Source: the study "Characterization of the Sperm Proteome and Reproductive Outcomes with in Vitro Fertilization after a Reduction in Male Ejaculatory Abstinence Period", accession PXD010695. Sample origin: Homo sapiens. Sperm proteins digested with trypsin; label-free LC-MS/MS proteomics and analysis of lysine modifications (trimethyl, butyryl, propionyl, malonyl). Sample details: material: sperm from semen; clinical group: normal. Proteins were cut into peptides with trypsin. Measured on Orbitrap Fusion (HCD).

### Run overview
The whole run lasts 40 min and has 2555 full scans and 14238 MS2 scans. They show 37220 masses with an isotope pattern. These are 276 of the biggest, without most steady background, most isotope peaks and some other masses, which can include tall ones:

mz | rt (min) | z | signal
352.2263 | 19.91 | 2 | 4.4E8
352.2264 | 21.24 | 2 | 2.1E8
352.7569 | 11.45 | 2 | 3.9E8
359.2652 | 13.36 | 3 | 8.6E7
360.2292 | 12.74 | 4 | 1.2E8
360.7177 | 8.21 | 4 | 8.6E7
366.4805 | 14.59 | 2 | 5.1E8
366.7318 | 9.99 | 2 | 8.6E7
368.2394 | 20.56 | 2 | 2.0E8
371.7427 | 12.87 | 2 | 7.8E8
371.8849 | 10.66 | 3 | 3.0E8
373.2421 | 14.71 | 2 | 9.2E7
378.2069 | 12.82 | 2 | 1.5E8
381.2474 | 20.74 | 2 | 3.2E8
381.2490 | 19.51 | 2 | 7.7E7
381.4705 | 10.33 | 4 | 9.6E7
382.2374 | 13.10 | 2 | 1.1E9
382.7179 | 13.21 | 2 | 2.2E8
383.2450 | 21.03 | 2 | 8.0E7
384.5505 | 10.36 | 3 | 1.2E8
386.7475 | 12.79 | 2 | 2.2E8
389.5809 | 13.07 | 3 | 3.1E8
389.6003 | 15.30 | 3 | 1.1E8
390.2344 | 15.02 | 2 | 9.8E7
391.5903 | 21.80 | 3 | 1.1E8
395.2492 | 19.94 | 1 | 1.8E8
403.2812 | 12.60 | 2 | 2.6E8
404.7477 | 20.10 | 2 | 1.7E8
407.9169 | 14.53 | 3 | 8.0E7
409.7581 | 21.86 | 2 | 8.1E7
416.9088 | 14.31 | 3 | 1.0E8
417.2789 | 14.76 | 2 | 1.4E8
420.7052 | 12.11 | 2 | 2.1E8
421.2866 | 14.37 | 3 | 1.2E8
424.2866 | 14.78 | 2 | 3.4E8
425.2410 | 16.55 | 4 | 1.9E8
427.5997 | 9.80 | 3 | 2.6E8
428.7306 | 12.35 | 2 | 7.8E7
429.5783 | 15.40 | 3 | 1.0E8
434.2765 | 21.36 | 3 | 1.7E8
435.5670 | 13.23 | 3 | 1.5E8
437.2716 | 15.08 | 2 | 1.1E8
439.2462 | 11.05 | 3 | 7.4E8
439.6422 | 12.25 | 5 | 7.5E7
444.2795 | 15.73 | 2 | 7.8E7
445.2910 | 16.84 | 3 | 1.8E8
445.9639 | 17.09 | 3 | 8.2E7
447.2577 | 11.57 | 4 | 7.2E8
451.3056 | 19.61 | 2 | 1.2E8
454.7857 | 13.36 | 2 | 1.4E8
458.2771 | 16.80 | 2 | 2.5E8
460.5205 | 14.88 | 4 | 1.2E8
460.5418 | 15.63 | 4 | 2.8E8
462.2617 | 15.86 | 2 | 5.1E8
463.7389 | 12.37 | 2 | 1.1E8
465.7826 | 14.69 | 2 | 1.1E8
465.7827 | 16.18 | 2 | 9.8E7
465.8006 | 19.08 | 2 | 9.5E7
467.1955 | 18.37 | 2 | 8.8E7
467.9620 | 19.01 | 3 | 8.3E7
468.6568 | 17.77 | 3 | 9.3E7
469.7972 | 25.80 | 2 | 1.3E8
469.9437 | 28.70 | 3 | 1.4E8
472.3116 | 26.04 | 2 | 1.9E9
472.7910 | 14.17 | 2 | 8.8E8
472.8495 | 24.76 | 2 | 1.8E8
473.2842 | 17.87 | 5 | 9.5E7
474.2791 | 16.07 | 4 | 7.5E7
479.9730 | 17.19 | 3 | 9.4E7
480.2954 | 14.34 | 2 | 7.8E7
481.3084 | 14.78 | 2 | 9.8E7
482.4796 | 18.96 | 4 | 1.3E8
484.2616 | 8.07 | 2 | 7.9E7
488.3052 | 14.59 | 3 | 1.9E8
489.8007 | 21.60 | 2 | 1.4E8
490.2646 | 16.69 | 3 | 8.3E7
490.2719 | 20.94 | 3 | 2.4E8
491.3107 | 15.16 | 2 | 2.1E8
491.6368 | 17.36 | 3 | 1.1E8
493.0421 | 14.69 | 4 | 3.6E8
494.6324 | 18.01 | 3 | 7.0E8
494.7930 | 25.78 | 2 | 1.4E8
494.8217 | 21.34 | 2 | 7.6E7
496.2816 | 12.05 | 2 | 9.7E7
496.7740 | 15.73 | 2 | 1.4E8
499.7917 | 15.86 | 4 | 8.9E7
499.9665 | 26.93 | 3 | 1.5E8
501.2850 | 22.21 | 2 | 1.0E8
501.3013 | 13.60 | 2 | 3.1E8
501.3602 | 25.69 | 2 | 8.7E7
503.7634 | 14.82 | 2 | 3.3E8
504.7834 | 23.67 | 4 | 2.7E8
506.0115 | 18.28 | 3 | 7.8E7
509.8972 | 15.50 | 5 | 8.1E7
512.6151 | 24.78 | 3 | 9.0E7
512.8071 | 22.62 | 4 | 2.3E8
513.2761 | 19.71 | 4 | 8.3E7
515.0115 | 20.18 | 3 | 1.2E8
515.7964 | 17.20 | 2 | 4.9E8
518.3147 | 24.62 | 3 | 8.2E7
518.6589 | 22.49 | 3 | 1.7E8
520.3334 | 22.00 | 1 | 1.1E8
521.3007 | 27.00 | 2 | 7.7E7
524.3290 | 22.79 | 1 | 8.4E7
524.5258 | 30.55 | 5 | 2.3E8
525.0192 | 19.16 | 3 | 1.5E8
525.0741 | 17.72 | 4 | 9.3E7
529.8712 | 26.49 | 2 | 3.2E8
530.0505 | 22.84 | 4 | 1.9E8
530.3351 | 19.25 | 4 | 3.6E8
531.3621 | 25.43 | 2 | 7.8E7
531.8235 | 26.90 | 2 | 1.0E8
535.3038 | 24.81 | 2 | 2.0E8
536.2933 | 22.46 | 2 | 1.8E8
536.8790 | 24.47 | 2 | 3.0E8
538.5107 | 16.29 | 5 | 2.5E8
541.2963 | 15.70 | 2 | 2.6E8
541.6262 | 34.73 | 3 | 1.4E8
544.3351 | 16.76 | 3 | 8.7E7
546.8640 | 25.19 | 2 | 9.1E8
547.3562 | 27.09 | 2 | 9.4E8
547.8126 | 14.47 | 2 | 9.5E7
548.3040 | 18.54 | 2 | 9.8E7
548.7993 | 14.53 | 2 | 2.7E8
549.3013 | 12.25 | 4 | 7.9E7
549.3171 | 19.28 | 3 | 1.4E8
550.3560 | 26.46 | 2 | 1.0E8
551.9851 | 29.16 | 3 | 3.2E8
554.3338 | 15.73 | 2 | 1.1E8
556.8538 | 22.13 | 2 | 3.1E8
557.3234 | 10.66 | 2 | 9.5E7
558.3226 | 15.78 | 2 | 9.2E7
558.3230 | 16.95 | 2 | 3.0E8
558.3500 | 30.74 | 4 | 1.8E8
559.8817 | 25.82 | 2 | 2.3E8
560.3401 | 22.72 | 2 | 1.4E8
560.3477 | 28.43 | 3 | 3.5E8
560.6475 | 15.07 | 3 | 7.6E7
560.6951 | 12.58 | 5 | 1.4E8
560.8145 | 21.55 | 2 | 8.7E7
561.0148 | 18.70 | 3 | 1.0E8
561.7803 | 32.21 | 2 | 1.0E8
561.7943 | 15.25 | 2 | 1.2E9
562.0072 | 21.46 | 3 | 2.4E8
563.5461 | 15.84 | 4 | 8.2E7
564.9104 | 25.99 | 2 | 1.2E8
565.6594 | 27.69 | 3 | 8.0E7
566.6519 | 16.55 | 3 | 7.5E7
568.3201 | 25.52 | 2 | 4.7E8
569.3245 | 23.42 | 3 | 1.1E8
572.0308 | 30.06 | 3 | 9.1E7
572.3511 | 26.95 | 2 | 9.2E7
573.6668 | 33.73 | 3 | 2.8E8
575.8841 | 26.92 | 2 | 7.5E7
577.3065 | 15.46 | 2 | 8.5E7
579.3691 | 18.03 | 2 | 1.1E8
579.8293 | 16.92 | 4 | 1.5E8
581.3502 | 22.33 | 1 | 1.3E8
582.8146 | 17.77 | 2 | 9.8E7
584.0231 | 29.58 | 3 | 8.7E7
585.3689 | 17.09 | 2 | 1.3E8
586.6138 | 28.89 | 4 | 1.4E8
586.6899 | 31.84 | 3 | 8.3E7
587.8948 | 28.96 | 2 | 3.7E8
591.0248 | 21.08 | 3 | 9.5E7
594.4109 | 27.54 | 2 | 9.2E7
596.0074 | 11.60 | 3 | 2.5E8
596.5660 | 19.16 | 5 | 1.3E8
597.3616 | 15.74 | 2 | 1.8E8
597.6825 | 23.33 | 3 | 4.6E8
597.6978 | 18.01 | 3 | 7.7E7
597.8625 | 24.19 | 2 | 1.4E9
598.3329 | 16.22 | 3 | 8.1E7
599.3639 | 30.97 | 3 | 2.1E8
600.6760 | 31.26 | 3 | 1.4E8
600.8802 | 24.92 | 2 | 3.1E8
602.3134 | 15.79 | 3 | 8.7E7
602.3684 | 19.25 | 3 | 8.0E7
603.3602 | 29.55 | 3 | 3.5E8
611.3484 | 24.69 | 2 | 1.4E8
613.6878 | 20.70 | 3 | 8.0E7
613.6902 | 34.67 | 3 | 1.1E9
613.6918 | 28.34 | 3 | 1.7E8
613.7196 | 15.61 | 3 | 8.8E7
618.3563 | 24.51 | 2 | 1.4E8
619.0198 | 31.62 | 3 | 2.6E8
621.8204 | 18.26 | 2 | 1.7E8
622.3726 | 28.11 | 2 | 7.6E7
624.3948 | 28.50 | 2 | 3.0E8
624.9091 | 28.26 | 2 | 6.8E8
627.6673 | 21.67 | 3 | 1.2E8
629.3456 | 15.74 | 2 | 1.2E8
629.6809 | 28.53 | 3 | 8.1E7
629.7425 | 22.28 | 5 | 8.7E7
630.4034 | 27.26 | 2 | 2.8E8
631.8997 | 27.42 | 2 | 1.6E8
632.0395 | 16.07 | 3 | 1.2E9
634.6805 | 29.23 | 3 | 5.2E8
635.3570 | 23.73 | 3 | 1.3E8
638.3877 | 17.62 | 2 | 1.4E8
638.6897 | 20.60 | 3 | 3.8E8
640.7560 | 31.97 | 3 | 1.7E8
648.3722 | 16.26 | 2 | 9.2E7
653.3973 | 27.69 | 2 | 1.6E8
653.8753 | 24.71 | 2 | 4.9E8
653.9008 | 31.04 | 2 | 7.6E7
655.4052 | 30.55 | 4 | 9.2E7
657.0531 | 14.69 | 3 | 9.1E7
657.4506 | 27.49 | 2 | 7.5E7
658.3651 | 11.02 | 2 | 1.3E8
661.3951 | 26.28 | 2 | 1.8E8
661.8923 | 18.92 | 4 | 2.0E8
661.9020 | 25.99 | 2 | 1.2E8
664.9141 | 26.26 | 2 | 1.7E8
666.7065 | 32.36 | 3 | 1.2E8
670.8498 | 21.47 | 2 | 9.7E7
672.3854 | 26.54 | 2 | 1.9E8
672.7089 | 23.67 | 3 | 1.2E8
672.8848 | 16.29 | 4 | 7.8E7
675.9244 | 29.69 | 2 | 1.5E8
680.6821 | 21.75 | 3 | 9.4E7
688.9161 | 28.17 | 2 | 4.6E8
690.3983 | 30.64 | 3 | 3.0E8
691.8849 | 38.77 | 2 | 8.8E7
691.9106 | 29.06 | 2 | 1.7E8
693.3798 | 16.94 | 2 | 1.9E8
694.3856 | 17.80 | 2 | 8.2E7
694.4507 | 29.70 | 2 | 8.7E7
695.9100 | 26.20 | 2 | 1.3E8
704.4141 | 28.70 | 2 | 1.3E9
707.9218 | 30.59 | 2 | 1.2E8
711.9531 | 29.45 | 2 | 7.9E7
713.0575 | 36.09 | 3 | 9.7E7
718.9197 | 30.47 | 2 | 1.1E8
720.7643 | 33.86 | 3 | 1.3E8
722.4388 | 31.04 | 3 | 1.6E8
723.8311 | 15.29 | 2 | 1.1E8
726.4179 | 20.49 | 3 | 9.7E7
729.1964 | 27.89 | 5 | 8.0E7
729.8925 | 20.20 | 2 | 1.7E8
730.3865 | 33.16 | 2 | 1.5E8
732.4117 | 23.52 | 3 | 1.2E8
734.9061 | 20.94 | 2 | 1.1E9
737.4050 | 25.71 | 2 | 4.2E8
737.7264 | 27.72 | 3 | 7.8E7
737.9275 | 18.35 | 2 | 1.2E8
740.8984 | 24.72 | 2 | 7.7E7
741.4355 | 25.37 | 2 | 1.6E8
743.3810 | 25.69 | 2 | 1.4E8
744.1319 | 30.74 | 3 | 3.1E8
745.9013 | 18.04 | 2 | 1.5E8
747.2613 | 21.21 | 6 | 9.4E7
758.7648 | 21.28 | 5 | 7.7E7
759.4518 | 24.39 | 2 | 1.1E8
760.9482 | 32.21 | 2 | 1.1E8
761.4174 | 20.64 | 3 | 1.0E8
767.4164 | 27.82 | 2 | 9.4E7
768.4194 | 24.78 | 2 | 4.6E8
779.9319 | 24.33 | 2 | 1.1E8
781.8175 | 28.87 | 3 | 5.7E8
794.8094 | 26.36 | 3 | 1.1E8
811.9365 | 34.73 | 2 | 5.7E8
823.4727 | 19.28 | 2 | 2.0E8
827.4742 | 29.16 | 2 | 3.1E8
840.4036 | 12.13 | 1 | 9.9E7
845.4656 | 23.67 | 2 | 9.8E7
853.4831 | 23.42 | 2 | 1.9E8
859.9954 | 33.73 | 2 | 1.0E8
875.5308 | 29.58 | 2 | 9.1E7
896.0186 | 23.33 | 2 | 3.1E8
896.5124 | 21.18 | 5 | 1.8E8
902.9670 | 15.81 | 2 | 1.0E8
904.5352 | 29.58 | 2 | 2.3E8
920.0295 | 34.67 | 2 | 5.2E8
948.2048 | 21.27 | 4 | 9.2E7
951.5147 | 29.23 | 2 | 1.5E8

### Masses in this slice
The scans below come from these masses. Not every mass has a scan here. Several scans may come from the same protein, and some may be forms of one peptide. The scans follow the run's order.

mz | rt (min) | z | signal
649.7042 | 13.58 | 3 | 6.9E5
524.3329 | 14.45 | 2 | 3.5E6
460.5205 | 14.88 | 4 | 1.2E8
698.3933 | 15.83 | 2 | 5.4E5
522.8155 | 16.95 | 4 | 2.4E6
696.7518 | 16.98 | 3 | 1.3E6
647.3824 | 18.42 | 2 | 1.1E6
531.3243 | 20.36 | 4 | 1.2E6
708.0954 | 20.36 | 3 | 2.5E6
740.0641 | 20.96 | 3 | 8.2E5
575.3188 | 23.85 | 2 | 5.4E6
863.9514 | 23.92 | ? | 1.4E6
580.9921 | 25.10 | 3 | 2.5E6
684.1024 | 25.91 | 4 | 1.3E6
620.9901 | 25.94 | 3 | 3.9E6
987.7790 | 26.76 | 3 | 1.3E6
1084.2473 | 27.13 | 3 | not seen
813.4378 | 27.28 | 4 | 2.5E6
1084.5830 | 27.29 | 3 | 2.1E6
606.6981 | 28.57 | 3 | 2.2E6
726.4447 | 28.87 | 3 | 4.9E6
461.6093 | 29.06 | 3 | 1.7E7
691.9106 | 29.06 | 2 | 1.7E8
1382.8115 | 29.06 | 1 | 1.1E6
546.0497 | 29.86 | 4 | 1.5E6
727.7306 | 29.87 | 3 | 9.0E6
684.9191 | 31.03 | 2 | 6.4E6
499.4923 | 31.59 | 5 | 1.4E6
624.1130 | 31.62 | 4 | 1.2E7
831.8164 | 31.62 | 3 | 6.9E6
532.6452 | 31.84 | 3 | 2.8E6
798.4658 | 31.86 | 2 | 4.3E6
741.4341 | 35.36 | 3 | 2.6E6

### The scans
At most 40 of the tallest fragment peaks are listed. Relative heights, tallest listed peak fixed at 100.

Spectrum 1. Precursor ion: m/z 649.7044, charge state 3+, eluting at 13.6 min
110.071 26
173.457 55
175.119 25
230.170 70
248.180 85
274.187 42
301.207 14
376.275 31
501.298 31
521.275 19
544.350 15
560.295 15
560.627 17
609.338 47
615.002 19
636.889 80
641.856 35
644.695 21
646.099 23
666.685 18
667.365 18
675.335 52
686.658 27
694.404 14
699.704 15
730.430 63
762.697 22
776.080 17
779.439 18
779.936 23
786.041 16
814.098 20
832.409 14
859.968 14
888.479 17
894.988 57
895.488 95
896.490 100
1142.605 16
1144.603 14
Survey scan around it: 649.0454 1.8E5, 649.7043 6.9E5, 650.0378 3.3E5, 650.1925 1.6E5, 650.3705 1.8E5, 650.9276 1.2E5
Top candidate: (+229.16)-AMQN(+0.98)NAK(+229.16)PEQK(+229.16)
Match confidence: 98%
Source protein: Proteasomal ubiquitin receptor ADRM1 (ADRM1, Q16186)
Explained peaks:
230.170  whole tag
301.207  b1
376.275  y1
544.350  y5²⁺
609.338  b7²⁺
636.889  y7²⁺
675.335  b4
694.404  y8²⁺
730.430  y4

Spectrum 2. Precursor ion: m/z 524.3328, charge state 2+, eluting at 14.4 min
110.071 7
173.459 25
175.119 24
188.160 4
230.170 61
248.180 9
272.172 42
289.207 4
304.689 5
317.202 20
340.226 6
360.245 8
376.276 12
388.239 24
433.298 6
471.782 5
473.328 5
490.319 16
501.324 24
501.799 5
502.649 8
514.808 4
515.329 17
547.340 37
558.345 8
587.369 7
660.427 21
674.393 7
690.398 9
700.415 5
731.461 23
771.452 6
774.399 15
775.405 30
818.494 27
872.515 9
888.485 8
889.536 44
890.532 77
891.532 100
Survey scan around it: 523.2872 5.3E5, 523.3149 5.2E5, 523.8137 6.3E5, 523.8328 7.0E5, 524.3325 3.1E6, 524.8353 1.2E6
Top candidate: (+229.16)-SALGGGK(+229.16)
Match confidence: 99%
Source protein: Probable C-mannosyltransferase DPY19L2 (DPY19L2, Q6NUT2) (or a close relative)
Explained peaks:
230.170  whole tag
289.207  a1
317.202  b1
360.245  a2
376.276  y1
388.239  b2
433.298  y2
473.328  a3
490.319  y3
501.324  b3
515.329  precursor-H2O²⁺
547.340  y4
558.345  b4
660.427  y5
731.461  y6

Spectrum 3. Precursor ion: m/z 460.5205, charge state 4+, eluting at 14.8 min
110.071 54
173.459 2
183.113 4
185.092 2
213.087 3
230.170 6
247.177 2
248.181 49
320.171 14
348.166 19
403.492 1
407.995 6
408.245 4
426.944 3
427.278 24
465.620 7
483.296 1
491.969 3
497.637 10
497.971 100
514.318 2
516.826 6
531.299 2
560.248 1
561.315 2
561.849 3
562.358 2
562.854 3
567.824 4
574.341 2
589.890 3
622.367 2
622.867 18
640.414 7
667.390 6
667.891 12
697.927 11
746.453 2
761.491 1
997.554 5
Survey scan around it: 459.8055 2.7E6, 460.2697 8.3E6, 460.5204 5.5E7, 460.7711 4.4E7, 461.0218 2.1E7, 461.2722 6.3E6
Top candidate: not identified

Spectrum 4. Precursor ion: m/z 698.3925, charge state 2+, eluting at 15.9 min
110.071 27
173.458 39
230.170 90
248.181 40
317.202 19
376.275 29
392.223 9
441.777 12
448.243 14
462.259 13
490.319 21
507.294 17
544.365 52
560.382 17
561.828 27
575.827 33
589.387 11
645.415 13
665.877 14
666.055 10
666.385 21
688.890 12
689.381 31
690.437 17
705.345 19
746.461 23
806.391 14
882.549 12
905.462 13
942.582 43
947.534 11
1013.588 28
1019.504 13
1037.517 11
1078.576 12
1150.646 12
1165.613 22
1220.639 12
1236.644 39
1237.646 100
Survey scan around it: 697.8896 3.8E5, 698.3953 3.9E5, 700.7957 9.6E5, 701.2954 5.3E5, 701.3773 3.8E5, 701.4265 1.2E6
Top candidate: no reliable match

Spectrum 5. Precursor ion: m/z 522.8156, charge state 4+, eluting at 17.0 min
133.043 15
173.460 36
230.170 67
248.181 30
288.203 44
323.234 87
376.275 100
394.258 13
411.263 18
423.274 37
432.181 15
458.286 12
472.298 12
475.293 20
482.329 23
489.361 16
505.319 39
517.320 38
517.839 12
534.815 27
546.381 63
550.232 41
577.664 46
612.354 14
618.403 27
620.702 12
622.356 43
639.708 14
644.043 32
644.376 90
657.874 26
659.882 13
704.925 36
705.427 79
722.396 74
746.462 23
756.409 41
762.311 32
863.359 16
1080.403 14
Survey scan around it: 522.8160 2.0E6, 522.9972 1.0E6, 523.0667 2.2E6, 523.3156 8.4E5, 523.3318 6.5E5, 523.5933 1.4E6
Top candidate: (+229.16)-AK(+229.16)EQQAEAELRK(+229.16)
Match confidence: 99%
Source protein: Coiled-coil domain-containing protein 63 (CCDC63, Q8NA47)
Explained peaks:
230.170  whole tag
323.234  y3²⁺
376.275  y1
394.258  b3²⁺
423.274  y5²⁺
458.286  b4²⁺
622.356  b7²⁺
657.874  b8²⁺
722.396  b9²⁺

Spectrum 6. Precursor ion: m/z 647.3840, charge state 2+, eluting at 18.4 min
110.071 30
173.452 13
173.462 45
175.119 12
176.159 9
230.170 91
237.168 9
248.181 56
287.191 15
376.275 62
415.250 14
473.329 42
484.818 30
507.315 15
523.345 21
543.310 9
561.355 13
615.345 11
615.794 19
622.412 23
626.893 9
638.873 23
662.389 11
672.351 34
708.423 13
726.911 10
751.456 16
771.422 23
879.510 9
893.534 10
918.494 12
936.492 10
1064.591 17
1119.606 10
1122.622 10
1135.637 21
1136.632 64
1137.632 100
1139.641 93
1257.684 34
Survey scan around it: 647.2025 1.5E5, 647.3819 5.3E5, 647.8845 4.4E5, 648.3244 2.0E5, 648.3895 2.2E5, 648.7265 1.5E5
Top candidate: (+229.16)-GQQQ(+0.98)VFK(+229.16)
Match confidence: 99%
Source protein: Trifunctional enzyme subunit alpha, mitochondrial (HADHA, P40939)
Explained peaks:
230.170  whole tag
287.191  b1
376.275  y1
415.250  b2
523.345  y2
543.310  b3
622.412  y3
638.873  precursor-NH3²⁺
672.351  b4
751.456  y4
771.422  b5
879.510  y5
918.494  b6

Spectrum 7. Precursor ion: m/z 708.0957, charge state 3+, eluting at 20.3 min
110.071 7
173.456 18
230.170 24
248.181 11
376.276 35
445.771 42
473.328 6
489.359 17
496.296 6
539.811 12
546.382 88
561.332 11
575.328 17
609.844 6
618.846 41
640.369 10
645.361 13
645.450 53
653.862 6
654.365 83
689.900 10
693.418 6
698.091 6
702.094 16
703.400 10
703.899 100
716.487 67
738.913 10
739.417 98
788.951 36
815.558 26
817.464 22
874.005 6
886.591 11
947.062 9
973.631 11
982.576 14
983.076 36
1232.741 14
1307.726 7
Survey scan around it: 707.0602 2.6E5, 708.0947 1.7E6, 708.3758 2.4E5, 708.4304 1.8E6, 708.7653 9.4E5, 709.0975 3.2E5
Top candidate: (+229.16)-TSK(+229.16)DTSASAVAVGLK(+229.16)
Match confidence: 99%
Source protein: Trifunctional enzyme subunit alpha, mitochondrial (HADHA, P40939)
Explained peaks:
230.170  whole tag
376.276  y1
445.771  b4²⁺
489.359  y2
496.296  b5²⁺
539.811  b6²⁺
546.382  y3
575.328  b7²⁺
609.844  b8-H2O²⁺
618.846  b8²⁺
645.361  b9-H2O²⁺
645.450  y4
654.365  b9²⁺
702.094  precursor-H2O³⁺
703.899  b10²⁺
716.487  y5
739.417  b11²⁺
788.951  b12²⁺
815.558  y6
817.464  b13²⁺
874.005  b14²⁺
886.591  y7
973.631  y8
1232.741  y11
1307.726  b9

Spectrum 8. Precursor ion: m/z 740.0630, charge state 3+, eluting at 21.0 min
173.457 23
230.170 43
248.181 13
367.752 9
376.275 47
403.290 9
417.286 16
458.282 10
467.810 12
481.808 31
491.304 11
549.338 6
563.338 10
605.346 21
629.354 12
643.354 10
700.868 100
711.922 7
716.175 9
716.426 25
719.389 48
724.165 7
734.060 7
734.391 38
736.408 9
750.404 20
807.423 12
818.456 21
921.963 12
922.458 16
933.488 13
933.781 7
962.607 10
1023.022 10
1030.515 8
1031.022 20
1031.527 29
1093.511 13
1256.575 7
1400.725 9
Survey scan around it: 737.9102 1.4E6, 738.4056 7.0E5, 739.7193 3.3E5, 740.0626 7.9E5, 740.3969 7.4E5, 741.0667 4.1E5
Top candidate: (+229.16)-K(+229.16)FVEYC(+57.02)DVNNDK(+229.16)
Match confidence: 99%
Source protein: SPARC-related modular calcium-binding protein 2 (SMOC2, Q9H3U7)
Explained peaks:
230.170  whole tag
367.752  b2²⁺
376.275  y1
417.286  b3²⁺
481.808  b4²⁺
491.304  y2
563.338  b5²⁺
605.346  y3
643.354  b6²⁺
700.868  b7²⁺
719.389  y4
734.060  precursor-H2O³⁺
734.391  precursor-NH3³⁺
750.404  b8²⁺
807.423  b9²⁺
818.456  y5
921.963  b11²⁺
922.458  b11²⁺ M+1
933.488  y6
962.607  b4
1093.511  y7
1256.575  y8
1400.725  b7

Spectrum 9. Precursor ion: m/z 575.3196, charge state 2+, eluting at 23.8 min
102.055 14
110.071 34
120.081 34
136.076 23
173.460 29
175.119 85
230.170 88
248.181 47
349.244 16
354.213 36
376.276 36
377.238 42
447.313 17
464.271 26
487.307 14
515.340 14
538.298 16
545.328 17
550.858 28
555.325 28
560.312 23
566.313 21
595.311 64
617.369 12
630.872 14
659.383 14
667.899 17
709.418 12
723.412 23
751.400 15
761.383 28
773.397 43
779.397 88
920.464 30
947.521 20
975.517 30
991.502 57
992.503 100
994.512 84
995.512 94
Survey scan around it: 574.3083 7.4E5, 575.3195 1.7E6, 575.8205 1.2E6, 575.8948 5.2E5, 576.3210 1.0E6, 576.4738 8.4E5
Top candidate: (+229.16)-FSMPSPVR
Match confidence: 99%
Source protein: Cartilage acidic protein 1 (CRTAC1, Q9NQ79)
Explained peaks:
120.081  immonium F
175.119  y1
230.170  whole tag
349.244  a1
354.213  y3-NH3
377.238  b1
464.271  b2
538.298  y5-NH3
555.325  y5
566.313  precursor-H2O²⁺
595.311  b3
751.400  a5
761.383  b5-H2O
773.397  y7
779.397  b5
947.521  a7
975.517  b7

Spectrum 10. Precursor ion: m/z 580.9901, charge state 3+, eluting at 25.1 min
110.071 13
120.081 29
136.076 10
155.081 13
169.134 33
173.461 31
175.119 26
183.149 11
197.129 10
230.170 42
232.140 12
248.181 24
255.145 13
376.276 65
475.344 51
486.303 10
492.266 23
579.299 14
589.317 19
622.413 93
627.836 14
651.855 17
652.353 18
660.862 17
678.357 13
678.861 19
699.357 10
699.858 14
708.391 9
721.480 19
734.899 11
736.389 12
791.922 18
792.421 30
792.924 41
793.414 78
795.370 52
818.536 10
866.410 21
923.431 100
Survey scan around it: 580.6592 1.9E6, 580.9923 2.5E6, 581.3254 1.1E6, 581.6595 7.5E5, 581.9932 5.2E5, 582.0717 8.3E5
Top candidate: (+229.16)-AYDTDAGPVFVK(+229.16)
Match confidence: 99%
Source protein: Fructosamine-3-kinase (FN3K, Q9H479)
Explained peaks:
120.081  immonium F
136.076  immonium Y
155.081  int GP
169.134  int PV-CO
197.129  int PV
230.170  whole tag
376.276  y1
475.344  y2
579.299  b3
622.413  y3
721.480  y4
795.370  b5
818.536  y5
866.410  b6
923.431  b7

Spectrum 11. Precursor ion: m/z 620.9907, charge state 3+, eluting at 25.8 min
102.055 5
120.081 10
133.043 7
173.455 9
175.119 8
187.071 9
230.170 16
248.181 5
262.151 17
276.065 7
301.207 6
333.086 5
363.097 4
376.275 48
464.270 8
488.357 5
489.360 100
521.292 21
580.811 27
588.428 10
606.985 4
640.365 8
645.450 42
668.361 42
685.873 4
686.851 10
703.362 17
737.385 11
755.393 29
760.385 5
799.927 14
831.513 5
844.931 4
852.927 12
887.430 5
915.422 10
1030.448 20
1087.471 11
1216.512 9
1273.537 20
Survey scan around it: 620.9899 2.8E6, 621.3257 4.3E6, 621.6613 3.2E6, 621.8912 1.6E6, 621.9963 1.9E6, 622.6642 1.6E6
Top candidate: (+229.16)-AYGFSC(+57.02)DGEGVLK(+229.16)
Match confidence: 99%
Source protein: Protein C10 (C12orf57, Q99622)
Explained peaks:
102.055  immonium E
120.081  immonium F
133.043  immonium C(cam)
187.071  int GE
230.170  whole tag
276.065  int C(+57.02)D
301.207  b1
333.086  int C(+57.02)DG
363.097  int SC(+57.02)D
376.275  y1
464.270  b2
489.360  y2
521.292  b3
588.428  y3
640.365  a4
645.450  y4
668.361  b4
737.385  b5-H2O
755.393  b5
831.513  y6
887.430  a6
915.422  b6
1030.448  b7
1087.471  b8
1216.512  b9
1273.537  b10

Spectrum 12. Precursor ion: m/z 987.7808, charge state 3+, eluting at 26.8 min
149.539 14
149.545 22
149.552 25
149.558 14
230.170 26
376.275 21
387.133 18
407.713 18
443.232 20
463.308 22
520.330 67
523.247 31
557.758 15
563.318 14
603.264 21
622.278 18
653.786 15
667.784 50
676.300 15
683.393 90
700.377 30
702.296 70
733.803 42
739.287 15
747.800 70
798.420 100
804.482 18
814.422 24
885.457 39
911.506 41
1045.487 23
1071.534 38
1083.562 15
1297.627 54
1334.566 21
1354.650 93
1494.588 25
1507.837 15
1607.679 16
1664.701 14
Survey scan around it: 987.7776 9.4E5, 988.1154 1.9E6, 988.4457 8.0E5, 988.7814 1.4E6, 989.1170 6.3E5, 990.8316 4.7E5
Top candidate: (+229.16)-WFHNAC(+57.02)C(+57.02)EC(+57.02)IGPEC(+57.02)IDYGSK(+229.16)
Match confidence: 98%
Source protein: Twisted gastrulation protein homolog 1 (TWSG1, Q9GZX9)
Explained peaks:
230.170  whole tag
376.275  y1
387.133  int PEC(+57.02)
407.713  b4²⁺
443.232  b5²⁺
463.308  y2
520.330  y3
523.247  b6²⁺
563.318  b2
603.264  b7²⁺
667.784  b8²⁺
683.393  y4
700.377  b3
739.287  b9-NH3²⁺
747.800  b9²⁺
798.420  y5
814.422  b4
885.457  b5
911.506  y6
1045.487  b6
1071.534  y7
1297.627  y9
1334.566  b8
1354.650  y10
1494.588  b9
1607.679  b10
1664.701  b11

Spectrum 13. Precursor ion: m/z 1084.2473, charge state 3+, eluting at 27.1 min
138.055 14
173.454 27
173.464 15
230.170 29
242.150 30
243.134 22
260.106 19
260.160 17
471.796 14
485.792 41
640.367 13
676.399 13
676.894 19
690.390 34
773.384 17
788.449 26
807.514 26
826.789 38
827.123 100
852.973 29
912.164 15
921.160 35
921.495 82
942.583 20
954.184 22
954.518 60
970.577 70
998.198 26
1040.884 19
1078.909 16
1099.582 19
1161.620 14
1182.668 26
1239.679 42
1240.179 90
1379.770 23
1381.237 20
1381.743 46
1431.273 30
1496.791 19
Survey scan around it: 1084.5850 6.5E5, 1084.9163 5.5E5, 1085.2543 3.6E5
Top candidate: (+229.16)-GYK(+229.16)YPPGGTPVEVSK(+229.16)DDPGEVMQL
Match confidence: 90%
Source protein: Isoform Polluks of Mitochondrial sheath formation-associated protein (MISFA, A0A0U1RRN3-2)
Explained peaks:
230.170  whole tag
242.150  y2-H2O
243.134  y2-NH3
260.160  y2
485.792  b4²⁺
690.390  b9²⁺
773.384  y7
788.449  b11²⁺
807.514  b3
852.973  b12²⁺
942.583  a4
970.577  b4
1239.679  b17²⁺
1240.179  b17²⁺ M+1
1379.770  b9
1381.237  b20²⁺
1381.743  b20²⁺ M+1

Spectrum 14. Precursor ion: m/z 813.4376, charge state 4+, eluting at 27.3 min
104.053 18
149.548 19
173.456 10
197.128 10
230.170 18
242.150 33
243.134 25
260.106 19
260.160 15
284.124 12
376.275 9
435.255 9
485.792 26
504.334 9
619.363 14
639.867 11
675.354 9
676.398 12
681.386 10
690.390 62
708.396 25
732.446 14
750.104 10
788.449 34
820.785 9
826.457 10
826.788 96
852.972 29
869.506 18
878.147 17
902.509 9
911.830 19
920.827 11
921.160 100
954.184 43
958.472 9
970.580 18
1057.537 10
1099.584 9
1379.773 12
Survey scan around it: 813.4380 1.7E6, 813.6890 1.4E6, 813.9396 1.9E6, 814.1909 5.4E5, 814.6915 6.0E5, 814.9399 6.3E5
Same neutral mass as scan 13, in a different charge state and at about the same time. The peaks in common include scan 13's b4, b4²⁺, b9, b9²⁺, b11²⁺, b12²⁺ and y2.
Top candidate: (+229.16)-GYK(+229.16)YPPGGTPVEVSK(+229.16)DDPGEVMQL
Match confidence: 99%
Source protein: Isoform Polluks of Mitochondrial sheath formation-associated protein (MISFA, A0A0U1RRN3-2)
Explained peaks:
104.053  immonium M
197.128  int PV
230.170  whole tag
242.150  y2-H2O
243.134  y2-NH3
260.106  int MQ
260.160  y2
284.124  int PGE
485.792  b4²⁺
639.867  b8²⁺
675.354  int SK(+229.16)DD
681.386  b9-H2O²⁺
690.390  b9²⁺
750.104  b15³⁺
788.449  b11²⁺
826.788  b17³⁺
852.972  b12²⁺
878.147  b19³⁺
902.509  b13²⁺
921.160  b20³⁺
954.184  b21³⁺
970.580  b4
1379.773  b9

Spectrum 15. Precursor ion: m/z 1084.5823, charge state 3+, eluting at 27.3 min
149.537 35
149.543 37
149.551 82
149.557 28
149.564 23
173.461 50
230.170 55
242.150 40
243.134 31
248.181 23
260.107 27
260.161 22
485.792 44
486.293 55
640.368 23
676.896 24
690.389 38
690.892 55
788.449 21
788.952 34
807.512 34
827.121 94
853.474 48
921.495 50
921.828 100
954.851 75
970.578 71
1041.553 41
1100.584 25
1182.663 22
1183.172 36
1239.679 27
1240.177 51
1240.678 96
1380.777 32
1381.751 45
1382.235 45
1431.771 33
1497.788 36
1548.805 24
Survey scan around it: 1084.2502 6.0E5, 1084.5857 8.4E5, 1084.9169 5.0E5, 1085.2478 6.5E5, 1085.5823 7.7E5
Top candidate: (+229.16)-GYK(+229.16)YPPGGTPVEVSK(+229.16)DDPGEVMQL as its M+1 isotope
Match confidence: 90%
Source protein: Isoform Polluks of Mitochondrial sheath formation-associated protein (MISFA, A0A0U1RRN3-2)
Explained peaks:
230.170  whole tag
242.150  y2-H2O
243.134  y2-NH3
260.161  y2
485.792  b4²⁺
486.293  b4²⁺ M+1
690.389  b9²⁺
690.892  b9²⁺ M+1
788.449  b11²⁺
788.952  b11²⁺ M+1
807.512  b3
970.578  b4
1239.679  b17²⁺
1240.177  b17²⁺ M+1
1240.678  b17²⁺ M+2

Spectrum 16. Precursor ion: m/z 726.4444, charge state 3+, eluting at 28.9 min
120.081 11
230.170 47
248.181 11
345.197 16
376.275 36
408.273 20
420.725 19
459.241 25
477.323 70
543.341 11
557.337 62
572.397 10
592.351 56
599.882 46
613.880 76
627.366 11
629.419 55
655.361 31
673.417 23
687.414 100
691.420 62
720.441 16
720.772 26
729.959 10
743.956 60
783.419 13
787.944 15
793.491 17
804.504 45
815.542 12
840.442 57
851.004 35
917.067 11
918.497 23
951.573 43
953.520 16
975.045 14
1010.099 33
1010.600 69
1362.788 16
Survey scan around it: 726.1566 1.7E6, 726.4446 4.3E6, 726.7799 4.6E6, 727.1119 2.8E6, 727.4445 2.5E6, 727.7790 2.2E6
Top candidate: (+229.16)-DLK(+229.16)PSNIFLVDTK(+229.16)
Match confidence: 99%
Source protein: Interferon-induced, double-stranded RNA-activated protein kinase (EIF2AK2, P19525)
Explained peaks:
120.081  immonium F
230.170  whole tag
345.197  b1
376.275  y1
408.273  b3²⁺
477.323  y2
557.337  b6²⁺
592.351  y3
613.880  b7²⁺
687.414  b8²⁺
691.420  y4
720.441  precursor-H2O³⁺
720.772  precursor-NH3³⁺
743.956  b9²⁺
793.491  b10²⁺
804.504  y5
815.542  b3
851.004  b11²⁺
917.067  y12²⁺
951.573  y6
1362.788  y10

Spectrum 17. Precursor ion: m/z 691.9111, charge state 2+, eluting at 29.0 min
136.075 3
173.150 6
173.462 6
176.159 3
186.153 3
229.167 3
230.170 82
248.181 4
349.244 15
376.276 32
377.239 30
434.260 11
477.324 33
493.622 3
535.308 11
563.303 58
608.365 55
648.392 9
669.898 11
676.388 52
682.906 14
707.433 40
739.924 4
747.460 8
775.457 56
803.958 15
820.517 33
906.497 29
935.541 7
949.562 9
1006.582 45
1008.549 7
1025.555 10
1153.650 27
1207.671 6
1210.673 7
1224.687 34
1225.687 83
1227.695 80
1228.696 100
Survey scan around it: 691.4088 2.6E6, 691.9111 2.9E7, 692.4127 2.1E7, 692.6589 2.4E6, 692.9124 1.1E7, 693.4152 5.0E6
Top candidate: (+229.16)-FGELVMTK(+229.16)
Match confidence: 99%
Source protein: Trifunctional enzyme subunit alpha, mitochondrial (HADHA, P40939)
Explained peaks:
230.170  whole tag
349.244  a1
376.276  y1
377.239  b1
434.260  b2
477.324  y2
535.308  a3
563.303  b3
608.365  y3
648.392  a4
676.388  b4
682.906  precursor-H2O²⁺
707.433  y4
747.460  a5
775.457  b5
820.517  y5
906.497  b6
949.562  y6
1006.582  y7

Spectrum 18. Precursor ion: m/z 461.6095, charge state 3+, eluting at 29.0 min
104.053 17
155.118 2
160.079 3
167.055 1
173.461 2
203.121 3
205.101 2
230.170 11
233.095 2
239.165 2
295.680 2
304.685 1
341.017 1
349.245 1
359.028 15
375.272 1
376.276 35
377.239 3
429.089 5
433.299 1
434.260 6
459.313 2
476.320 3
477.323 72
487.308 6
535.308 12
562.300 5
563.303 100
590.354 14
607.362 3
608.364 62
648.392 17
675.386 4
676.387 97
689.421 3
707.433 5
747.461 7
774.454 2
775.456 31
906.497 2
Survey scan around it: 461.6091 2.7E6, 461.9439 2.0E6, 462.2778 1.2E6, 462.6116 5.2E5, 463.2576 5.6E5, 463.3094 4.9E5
The same neutral mass as scan 17, in a different charge state and at about the same time. The peaks in common include that scan's b3, b4, b5, b6, y1, y2, y3 and y4.
Top candidate: (+229.16)-FGELVMTK(+229.16)
Match confidence: 99%
Source protein: Trifunctional enzyme subunit alpha, mitochondrial (HADHA, P40939)
Explained peaks:
104.053  immonium M
205.101  int MT-CO
230.170  whole tag
233.095  int MT
239.165  y2²⁺
295.680  y3-H2O²⁺
304.685  y3²⁺
349.245  a1
376.276  y1
377.239  b1
434.260  b2
459.313  y2-H2O
477.323  y2
535.308  a3
563.303  b3
590.354  y3-H2O
608.364  y3
648.392  a4
676.387  b4
689.421  y4-H2O
707.433  y4
747.461  a5
775.456  b5
906.497  b6

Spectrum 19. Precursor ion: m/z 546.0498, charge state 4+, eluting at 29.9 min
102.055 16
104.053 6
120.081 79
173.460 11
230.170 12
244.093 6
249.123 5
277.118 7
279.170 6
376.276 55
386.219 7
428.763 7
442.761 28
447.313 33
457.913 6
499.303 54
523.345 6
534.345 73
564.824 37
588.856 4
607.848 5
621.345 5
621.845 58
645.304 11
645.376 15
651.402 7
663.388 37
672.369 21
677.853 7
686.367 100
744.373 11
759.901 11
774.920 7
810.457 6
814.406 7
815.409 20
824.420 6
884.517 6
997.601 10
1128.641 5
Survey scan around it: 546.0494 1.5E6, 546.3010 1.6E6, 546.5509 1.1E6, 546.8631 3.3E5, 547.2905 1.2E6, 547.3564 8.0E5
Top candidate: (+229.16)-RGEAQLLMNEFESAK(+229.16)
Match confidence: 99%
Source protein: Peptidyl-prolyl cis-trans isomerase FKBP5 (FKBP5, Q13451)
Explained peaks:
102.055  immonium E
104.053  immonium M
120.081  immonium F
230.170  whole tag
244.093  int NE
249.123  int EF-CO
277.118  int EF
376.276  y1
386.219  b5²⁺
442.761  b6²⁺
447.313  y2
499.303  b7²⁺
534.345  y3
564.824  b8²⁺
621.845  b9²⁺
645.376  y4-H2O
663.388  y4
677.853  b10-NH3²⁺
686.367  b10²⁺
759.901  b11²⁺
810.457  y5
824.420  b12²⁺
884.517  b6
997.601  b7
1128.641  b8

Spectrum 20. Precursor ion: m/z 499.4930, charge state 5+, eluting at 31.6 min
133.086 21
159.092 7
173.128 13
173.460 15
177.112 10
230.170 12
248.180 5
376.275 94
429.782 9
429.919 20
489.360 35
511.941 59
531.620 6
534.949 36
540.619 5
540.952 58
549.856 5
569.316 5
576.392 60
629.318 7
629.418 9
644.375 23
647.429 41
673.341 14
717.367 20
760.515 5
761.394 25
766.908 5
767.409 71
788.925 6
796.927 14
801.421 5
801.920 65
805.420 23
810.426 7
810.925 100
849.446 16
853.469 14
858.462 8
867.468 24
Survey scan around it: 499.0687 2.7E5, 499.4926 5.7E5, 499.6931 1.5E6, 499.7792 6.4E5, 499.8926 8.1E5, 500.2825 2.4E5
Top candidate: (+229.16)-RK(+229.16)DLNSDMDSILASLK(+229.16)
Match confidence: 99%
Source protein: Trifunctional enzyme subunit alpha, mitochondrial (HADHA, P40939)
Explained peaks:
230.170  whole tag
376.275  y1
429.782  b3²⁺
429.919  b7³⁺
489.360  y2
511.941  b9³⁺
540.952  b10³⁺
576.392  y3
629.418  y4-H2O
644.375  b7²⁺
647.429  y4
760.515  y5
767.409  b9²⁺
801.920  b10-H2O²⁺
810.925  b10²⁺
858.462  b11-H2O²⁺
867.468  b11²⁺

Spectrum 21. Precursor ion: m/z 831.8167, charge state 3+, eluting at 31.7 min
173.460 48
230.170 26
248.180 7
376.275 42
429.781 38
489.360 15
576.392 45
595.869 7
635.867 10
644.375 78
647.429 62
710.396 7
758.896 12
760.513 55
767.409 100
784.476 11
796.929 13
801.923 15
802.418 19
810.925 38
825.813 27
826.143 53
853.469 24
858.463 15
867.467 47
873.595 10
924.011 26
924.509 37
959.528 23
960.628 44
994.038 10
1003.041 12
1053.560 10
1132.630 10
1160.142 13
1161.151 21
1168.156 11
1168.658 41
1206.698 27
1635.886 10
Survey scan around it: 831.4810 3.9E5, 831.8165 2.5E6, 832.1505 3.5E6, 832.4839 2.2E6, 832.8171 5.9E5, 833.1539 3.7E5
The same neutral mass as scan 20, in a different charge state and at about the same time. The peaks in common include scan 20's b9²⁺, b10²⁺, b11²⁺, y1, y2, y3, y4 and y5.
Top candidate: (+229.16)-RK(+229.16)DLNSDMDSILASLK(+229.16)
Match confidence: 99%
Source protein: Trifunctional enzyme subunit alpha, mitochondrial (HADHA, P40939)
Explained peaks:
230.170  whole tag
376.275  y1
429.781  b3²⁺
489.360  y2
576.392  y3
635.867  b7-NH3²⁺
644.375  b7²⁺
647.429  y4
758.896  b9-NH3²⁺
760.513  y5
767.409  b9²⁺
801.923  b10-H2O²⁺
802.418  b10-NH3²⁺
810.925  b10²⁺
825.813  precursor-H2O³⁺
826.143  precursor-NH3³⁺
858.463  b11-H2O²⁺
867.467  b11²⁺
873.595  y6
924.011  b12²⁺
924.509  b12²⁺ M+1
959.528  b13²⁺
960.628  y7
994.038  b14-H2O²⁺
1003.041  b14²⁺
1206.698  y9
1635.886  y13

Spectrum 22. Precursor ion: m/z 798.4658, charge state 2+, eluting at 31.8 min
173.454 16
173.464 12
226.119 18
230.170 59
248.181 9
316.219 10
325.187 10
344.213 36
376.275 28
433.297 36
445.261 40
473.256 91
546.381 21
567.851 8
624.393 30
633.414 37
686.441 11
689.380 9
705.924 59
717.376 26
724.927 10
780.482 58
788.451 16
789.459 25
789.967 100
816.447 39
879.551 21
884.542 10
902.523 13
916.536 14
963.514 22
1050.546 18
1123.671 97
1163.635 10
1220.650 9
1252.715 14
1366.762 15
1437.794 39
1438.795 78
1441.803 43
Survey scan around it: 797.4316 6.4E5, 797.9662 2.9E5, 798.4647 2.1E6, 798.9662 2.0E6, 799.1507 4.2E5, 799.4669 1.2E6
Top candidate: (+229.16)-NEPFVFSLGK(+229.16)
Match confidence: 99%
Source protein: Peptidyl-prolyl cis-trans isomerase FKBP5 (FKBP5, Q13451)
Explained peaks:
230.170  whole tag
316.219  a1
344.213  b1
376.275  y1
433.297  y2
445.261  a2
473.256  b2
546.381  y3
633.414  y4
689.380  a4
717.376  b4
780.482  y5
788.451  a5
789.459  precursor-H2O²⁺
816.447  b5
879.551  y6
963.514  b6
1050.546  b7
1123.671  y8
1163.635  b8
1220.650  b9
1252.715  y9

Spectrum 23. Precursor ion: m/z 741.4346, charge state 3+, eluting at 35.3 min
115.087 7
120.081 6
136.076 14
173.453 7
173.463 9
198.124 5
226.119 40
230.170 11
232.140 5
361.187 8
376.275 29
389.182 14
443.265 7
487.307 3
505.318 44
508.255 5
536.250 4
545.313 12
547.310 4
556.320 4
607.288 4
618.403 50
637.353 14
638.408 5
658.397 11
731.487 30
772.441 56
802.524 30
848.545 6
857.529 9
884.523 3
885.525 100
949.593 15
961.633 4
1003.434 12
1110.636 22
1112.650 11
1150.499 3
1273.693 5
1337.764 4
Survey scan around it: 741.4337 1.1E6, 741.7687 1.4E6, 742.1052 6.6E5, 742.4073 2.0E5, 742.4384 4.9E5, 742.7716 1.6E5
Top candidate: (+229.16)-VTDINLPQYFAIIEK(+229.16)
Match confidence: 99%
Source protein: Coiled-coil domain-containing protein 63 (CCDC63, Q8NA47)
Explained peaks:
120.081  immonium F
136.076  immonium Y
198.124  int PQ-CO
226.119  int PQ
230.170  whole tag
376.275  y1
389.182  int PQY
487.307  y2-H2O
505.318  y2
536.250  int PQYF
545.313  b3
607.288  int PQYFA
618.403  y3
658.397  b4
731.487  y4
772.441  b5
802.524  y5
857.529  a6
885.525  b6
949.593  y6
1110.636  b8
1112.650  y7
1273.693  b9
1337.764  y9

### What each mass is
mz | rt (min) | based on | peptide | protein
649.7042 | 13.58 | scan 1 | (+229.16)-AMQN(+0.98)NAK(+229.16)PEQK(+229.16) | ADRM1
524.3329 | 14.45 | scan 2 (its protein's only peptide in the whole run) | (+229.16)-SALGGGK(+229.16) | DPY19L2 (or a close relative) (rests on one peptide)
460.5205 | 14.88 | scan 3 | no label | -
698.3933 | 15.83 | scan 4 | no label | -
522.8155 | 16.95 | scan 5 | (+229.16)-AK(+229.16)EQQAEAELRK(+229.16) | CCDC63
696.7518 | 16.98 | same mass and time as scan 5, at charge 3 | (+229.16)-AK(+229.16)EQQAEAELRK(+229.16) | CCDC63
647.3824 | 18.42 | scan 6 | (+229.16)-GQQQ(+0.98)VFK(+229.16) | HADHA
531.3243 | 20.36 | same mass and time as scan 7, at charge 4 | (+229.16)-TSK(+229.16)DTSASAVAVGLK(+229.16) | HADHA
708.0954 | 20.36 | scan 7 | (+229.16)-TSK(+229.16)DTSASAVAVGLK(+229.16) | HADHA
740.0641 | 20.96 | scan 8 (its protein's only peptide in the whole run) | (+229.16)-K(+229.16)FVEYC(+57.02)DVNNDK(+229.16) | SMOC2 (rests on one peptide)
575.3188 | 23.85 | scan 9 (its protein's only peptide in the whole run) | (+229.16)-FSMPSPVR | CRTAC1 (rests on one peptide)
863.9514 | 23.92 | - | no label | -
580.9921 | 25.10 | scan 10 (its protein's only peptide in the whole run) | (+229.16)-AYDTDAGPVFVK(+229.16) | FN3K (rests on one peptide)
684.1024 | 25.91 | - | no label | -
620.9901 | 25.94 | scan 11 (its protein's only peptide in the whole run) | (+229.16)-AYGFSC(+57.02)DGEGVLK(+229.16) | C12orf57 (rests on one peptide)
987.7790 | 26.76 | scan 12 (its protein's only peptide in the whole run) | (+229.16)-WFHNAC(+57.02)C(+57.02)EC(+57.02)IGPEC(+57.02)IDYGSK(+229.16) | TWSG1 (rests on one peptide)
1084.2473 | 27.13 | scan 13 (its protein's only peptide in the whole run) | (+229.16)-GYK(+229.16)YPPGGTPVEVSK(+229.16)DDPGEVMQL | MISFA (rests on one peptide)
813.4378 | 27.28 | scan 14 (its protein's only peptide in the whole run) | (+229.16)-GYK(+229.16)YPPGGTPVEVSK(+229.16)DDPGEVMQL | MISFA (rests on one peptide)
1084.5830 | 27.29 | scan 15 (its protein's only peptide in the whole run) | (+229.16)-GYK(+229.16)YPPGGTPVEVSK(+229.16)DDPGEVMQL as its M+1 isotope | MISFA (rests on one peptide)
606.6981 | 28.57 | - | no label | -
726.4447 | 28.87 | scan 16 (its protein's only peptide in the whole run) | (+229.16)-DLK(+229.16)PSNIFLVDTK(+229.16) | EIF2AK2 (rests on one peptide)
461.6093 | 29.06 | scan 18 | (+229.16)-FGELVMTK(+229.16) | HADHA
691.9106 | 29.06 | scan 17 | (+229.16)-FGELVMTK(+229.16) | HADHA
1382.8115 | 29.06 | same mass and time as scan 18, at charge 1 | (+229.16)-FGELVMTK(+229.16) | HADHA
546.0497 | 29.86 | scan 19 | (+229.16)-RGEAQLLMNEFESAK(+229.16) | FKBP5
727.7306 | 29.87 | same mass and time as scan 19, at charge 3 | (+229.16)-RGEAQLLMNEFESAK(+229.16) | FKBP5
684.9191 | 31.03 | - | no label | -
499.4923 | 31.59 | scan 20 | (+229.16)-RK(+229.16)DLNSDMDSILASLK(+229.16) | HADHA
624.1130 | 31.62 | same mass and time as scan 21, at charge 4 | (+229.16)-RK(+229.16)DLNSDMDSILASLK(+229.16) | HADHA
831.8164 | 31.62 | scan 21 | (+229.16)-RK(+229.16)DLNSDMDSILASLK(+229.16) | HADHA
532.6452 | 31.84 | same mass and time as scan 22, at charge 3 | (+229.16)-NEPFVFSLGK(+229.16) | FKBP5
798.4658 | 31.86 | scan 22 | (+229.16)-NEPFVFSLGK(+229.16) | FKBP5
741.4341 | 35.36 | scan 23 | (+229.16)-VTDINLPQYFAIIEK(+229.16) | CCDC63

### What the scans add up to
- Scans 5 and 23: 2 peptides of Coiled-coil domain-containing protein 63 (CCDC63, Q8NA47). These scans cover residues 22-33 and 438-452 of its 563 residues.
- Scans 6, 7, 17, 18, 20 and 21: 4 peptides of Trifunctional enzyme subunit alpha, mitochondrial (HADHA, P40939). These scans cover residues 327-334, 400-406, 517-531 and 645-660 of its 763 residues.
- Scans 19 and 22: 2 peptides of Peptidyl-prolyl cis-trans isomerase FKBP5 (FKBP5, Q13451). These scans cover residues 74-83 and 357-371 of its 457 residues.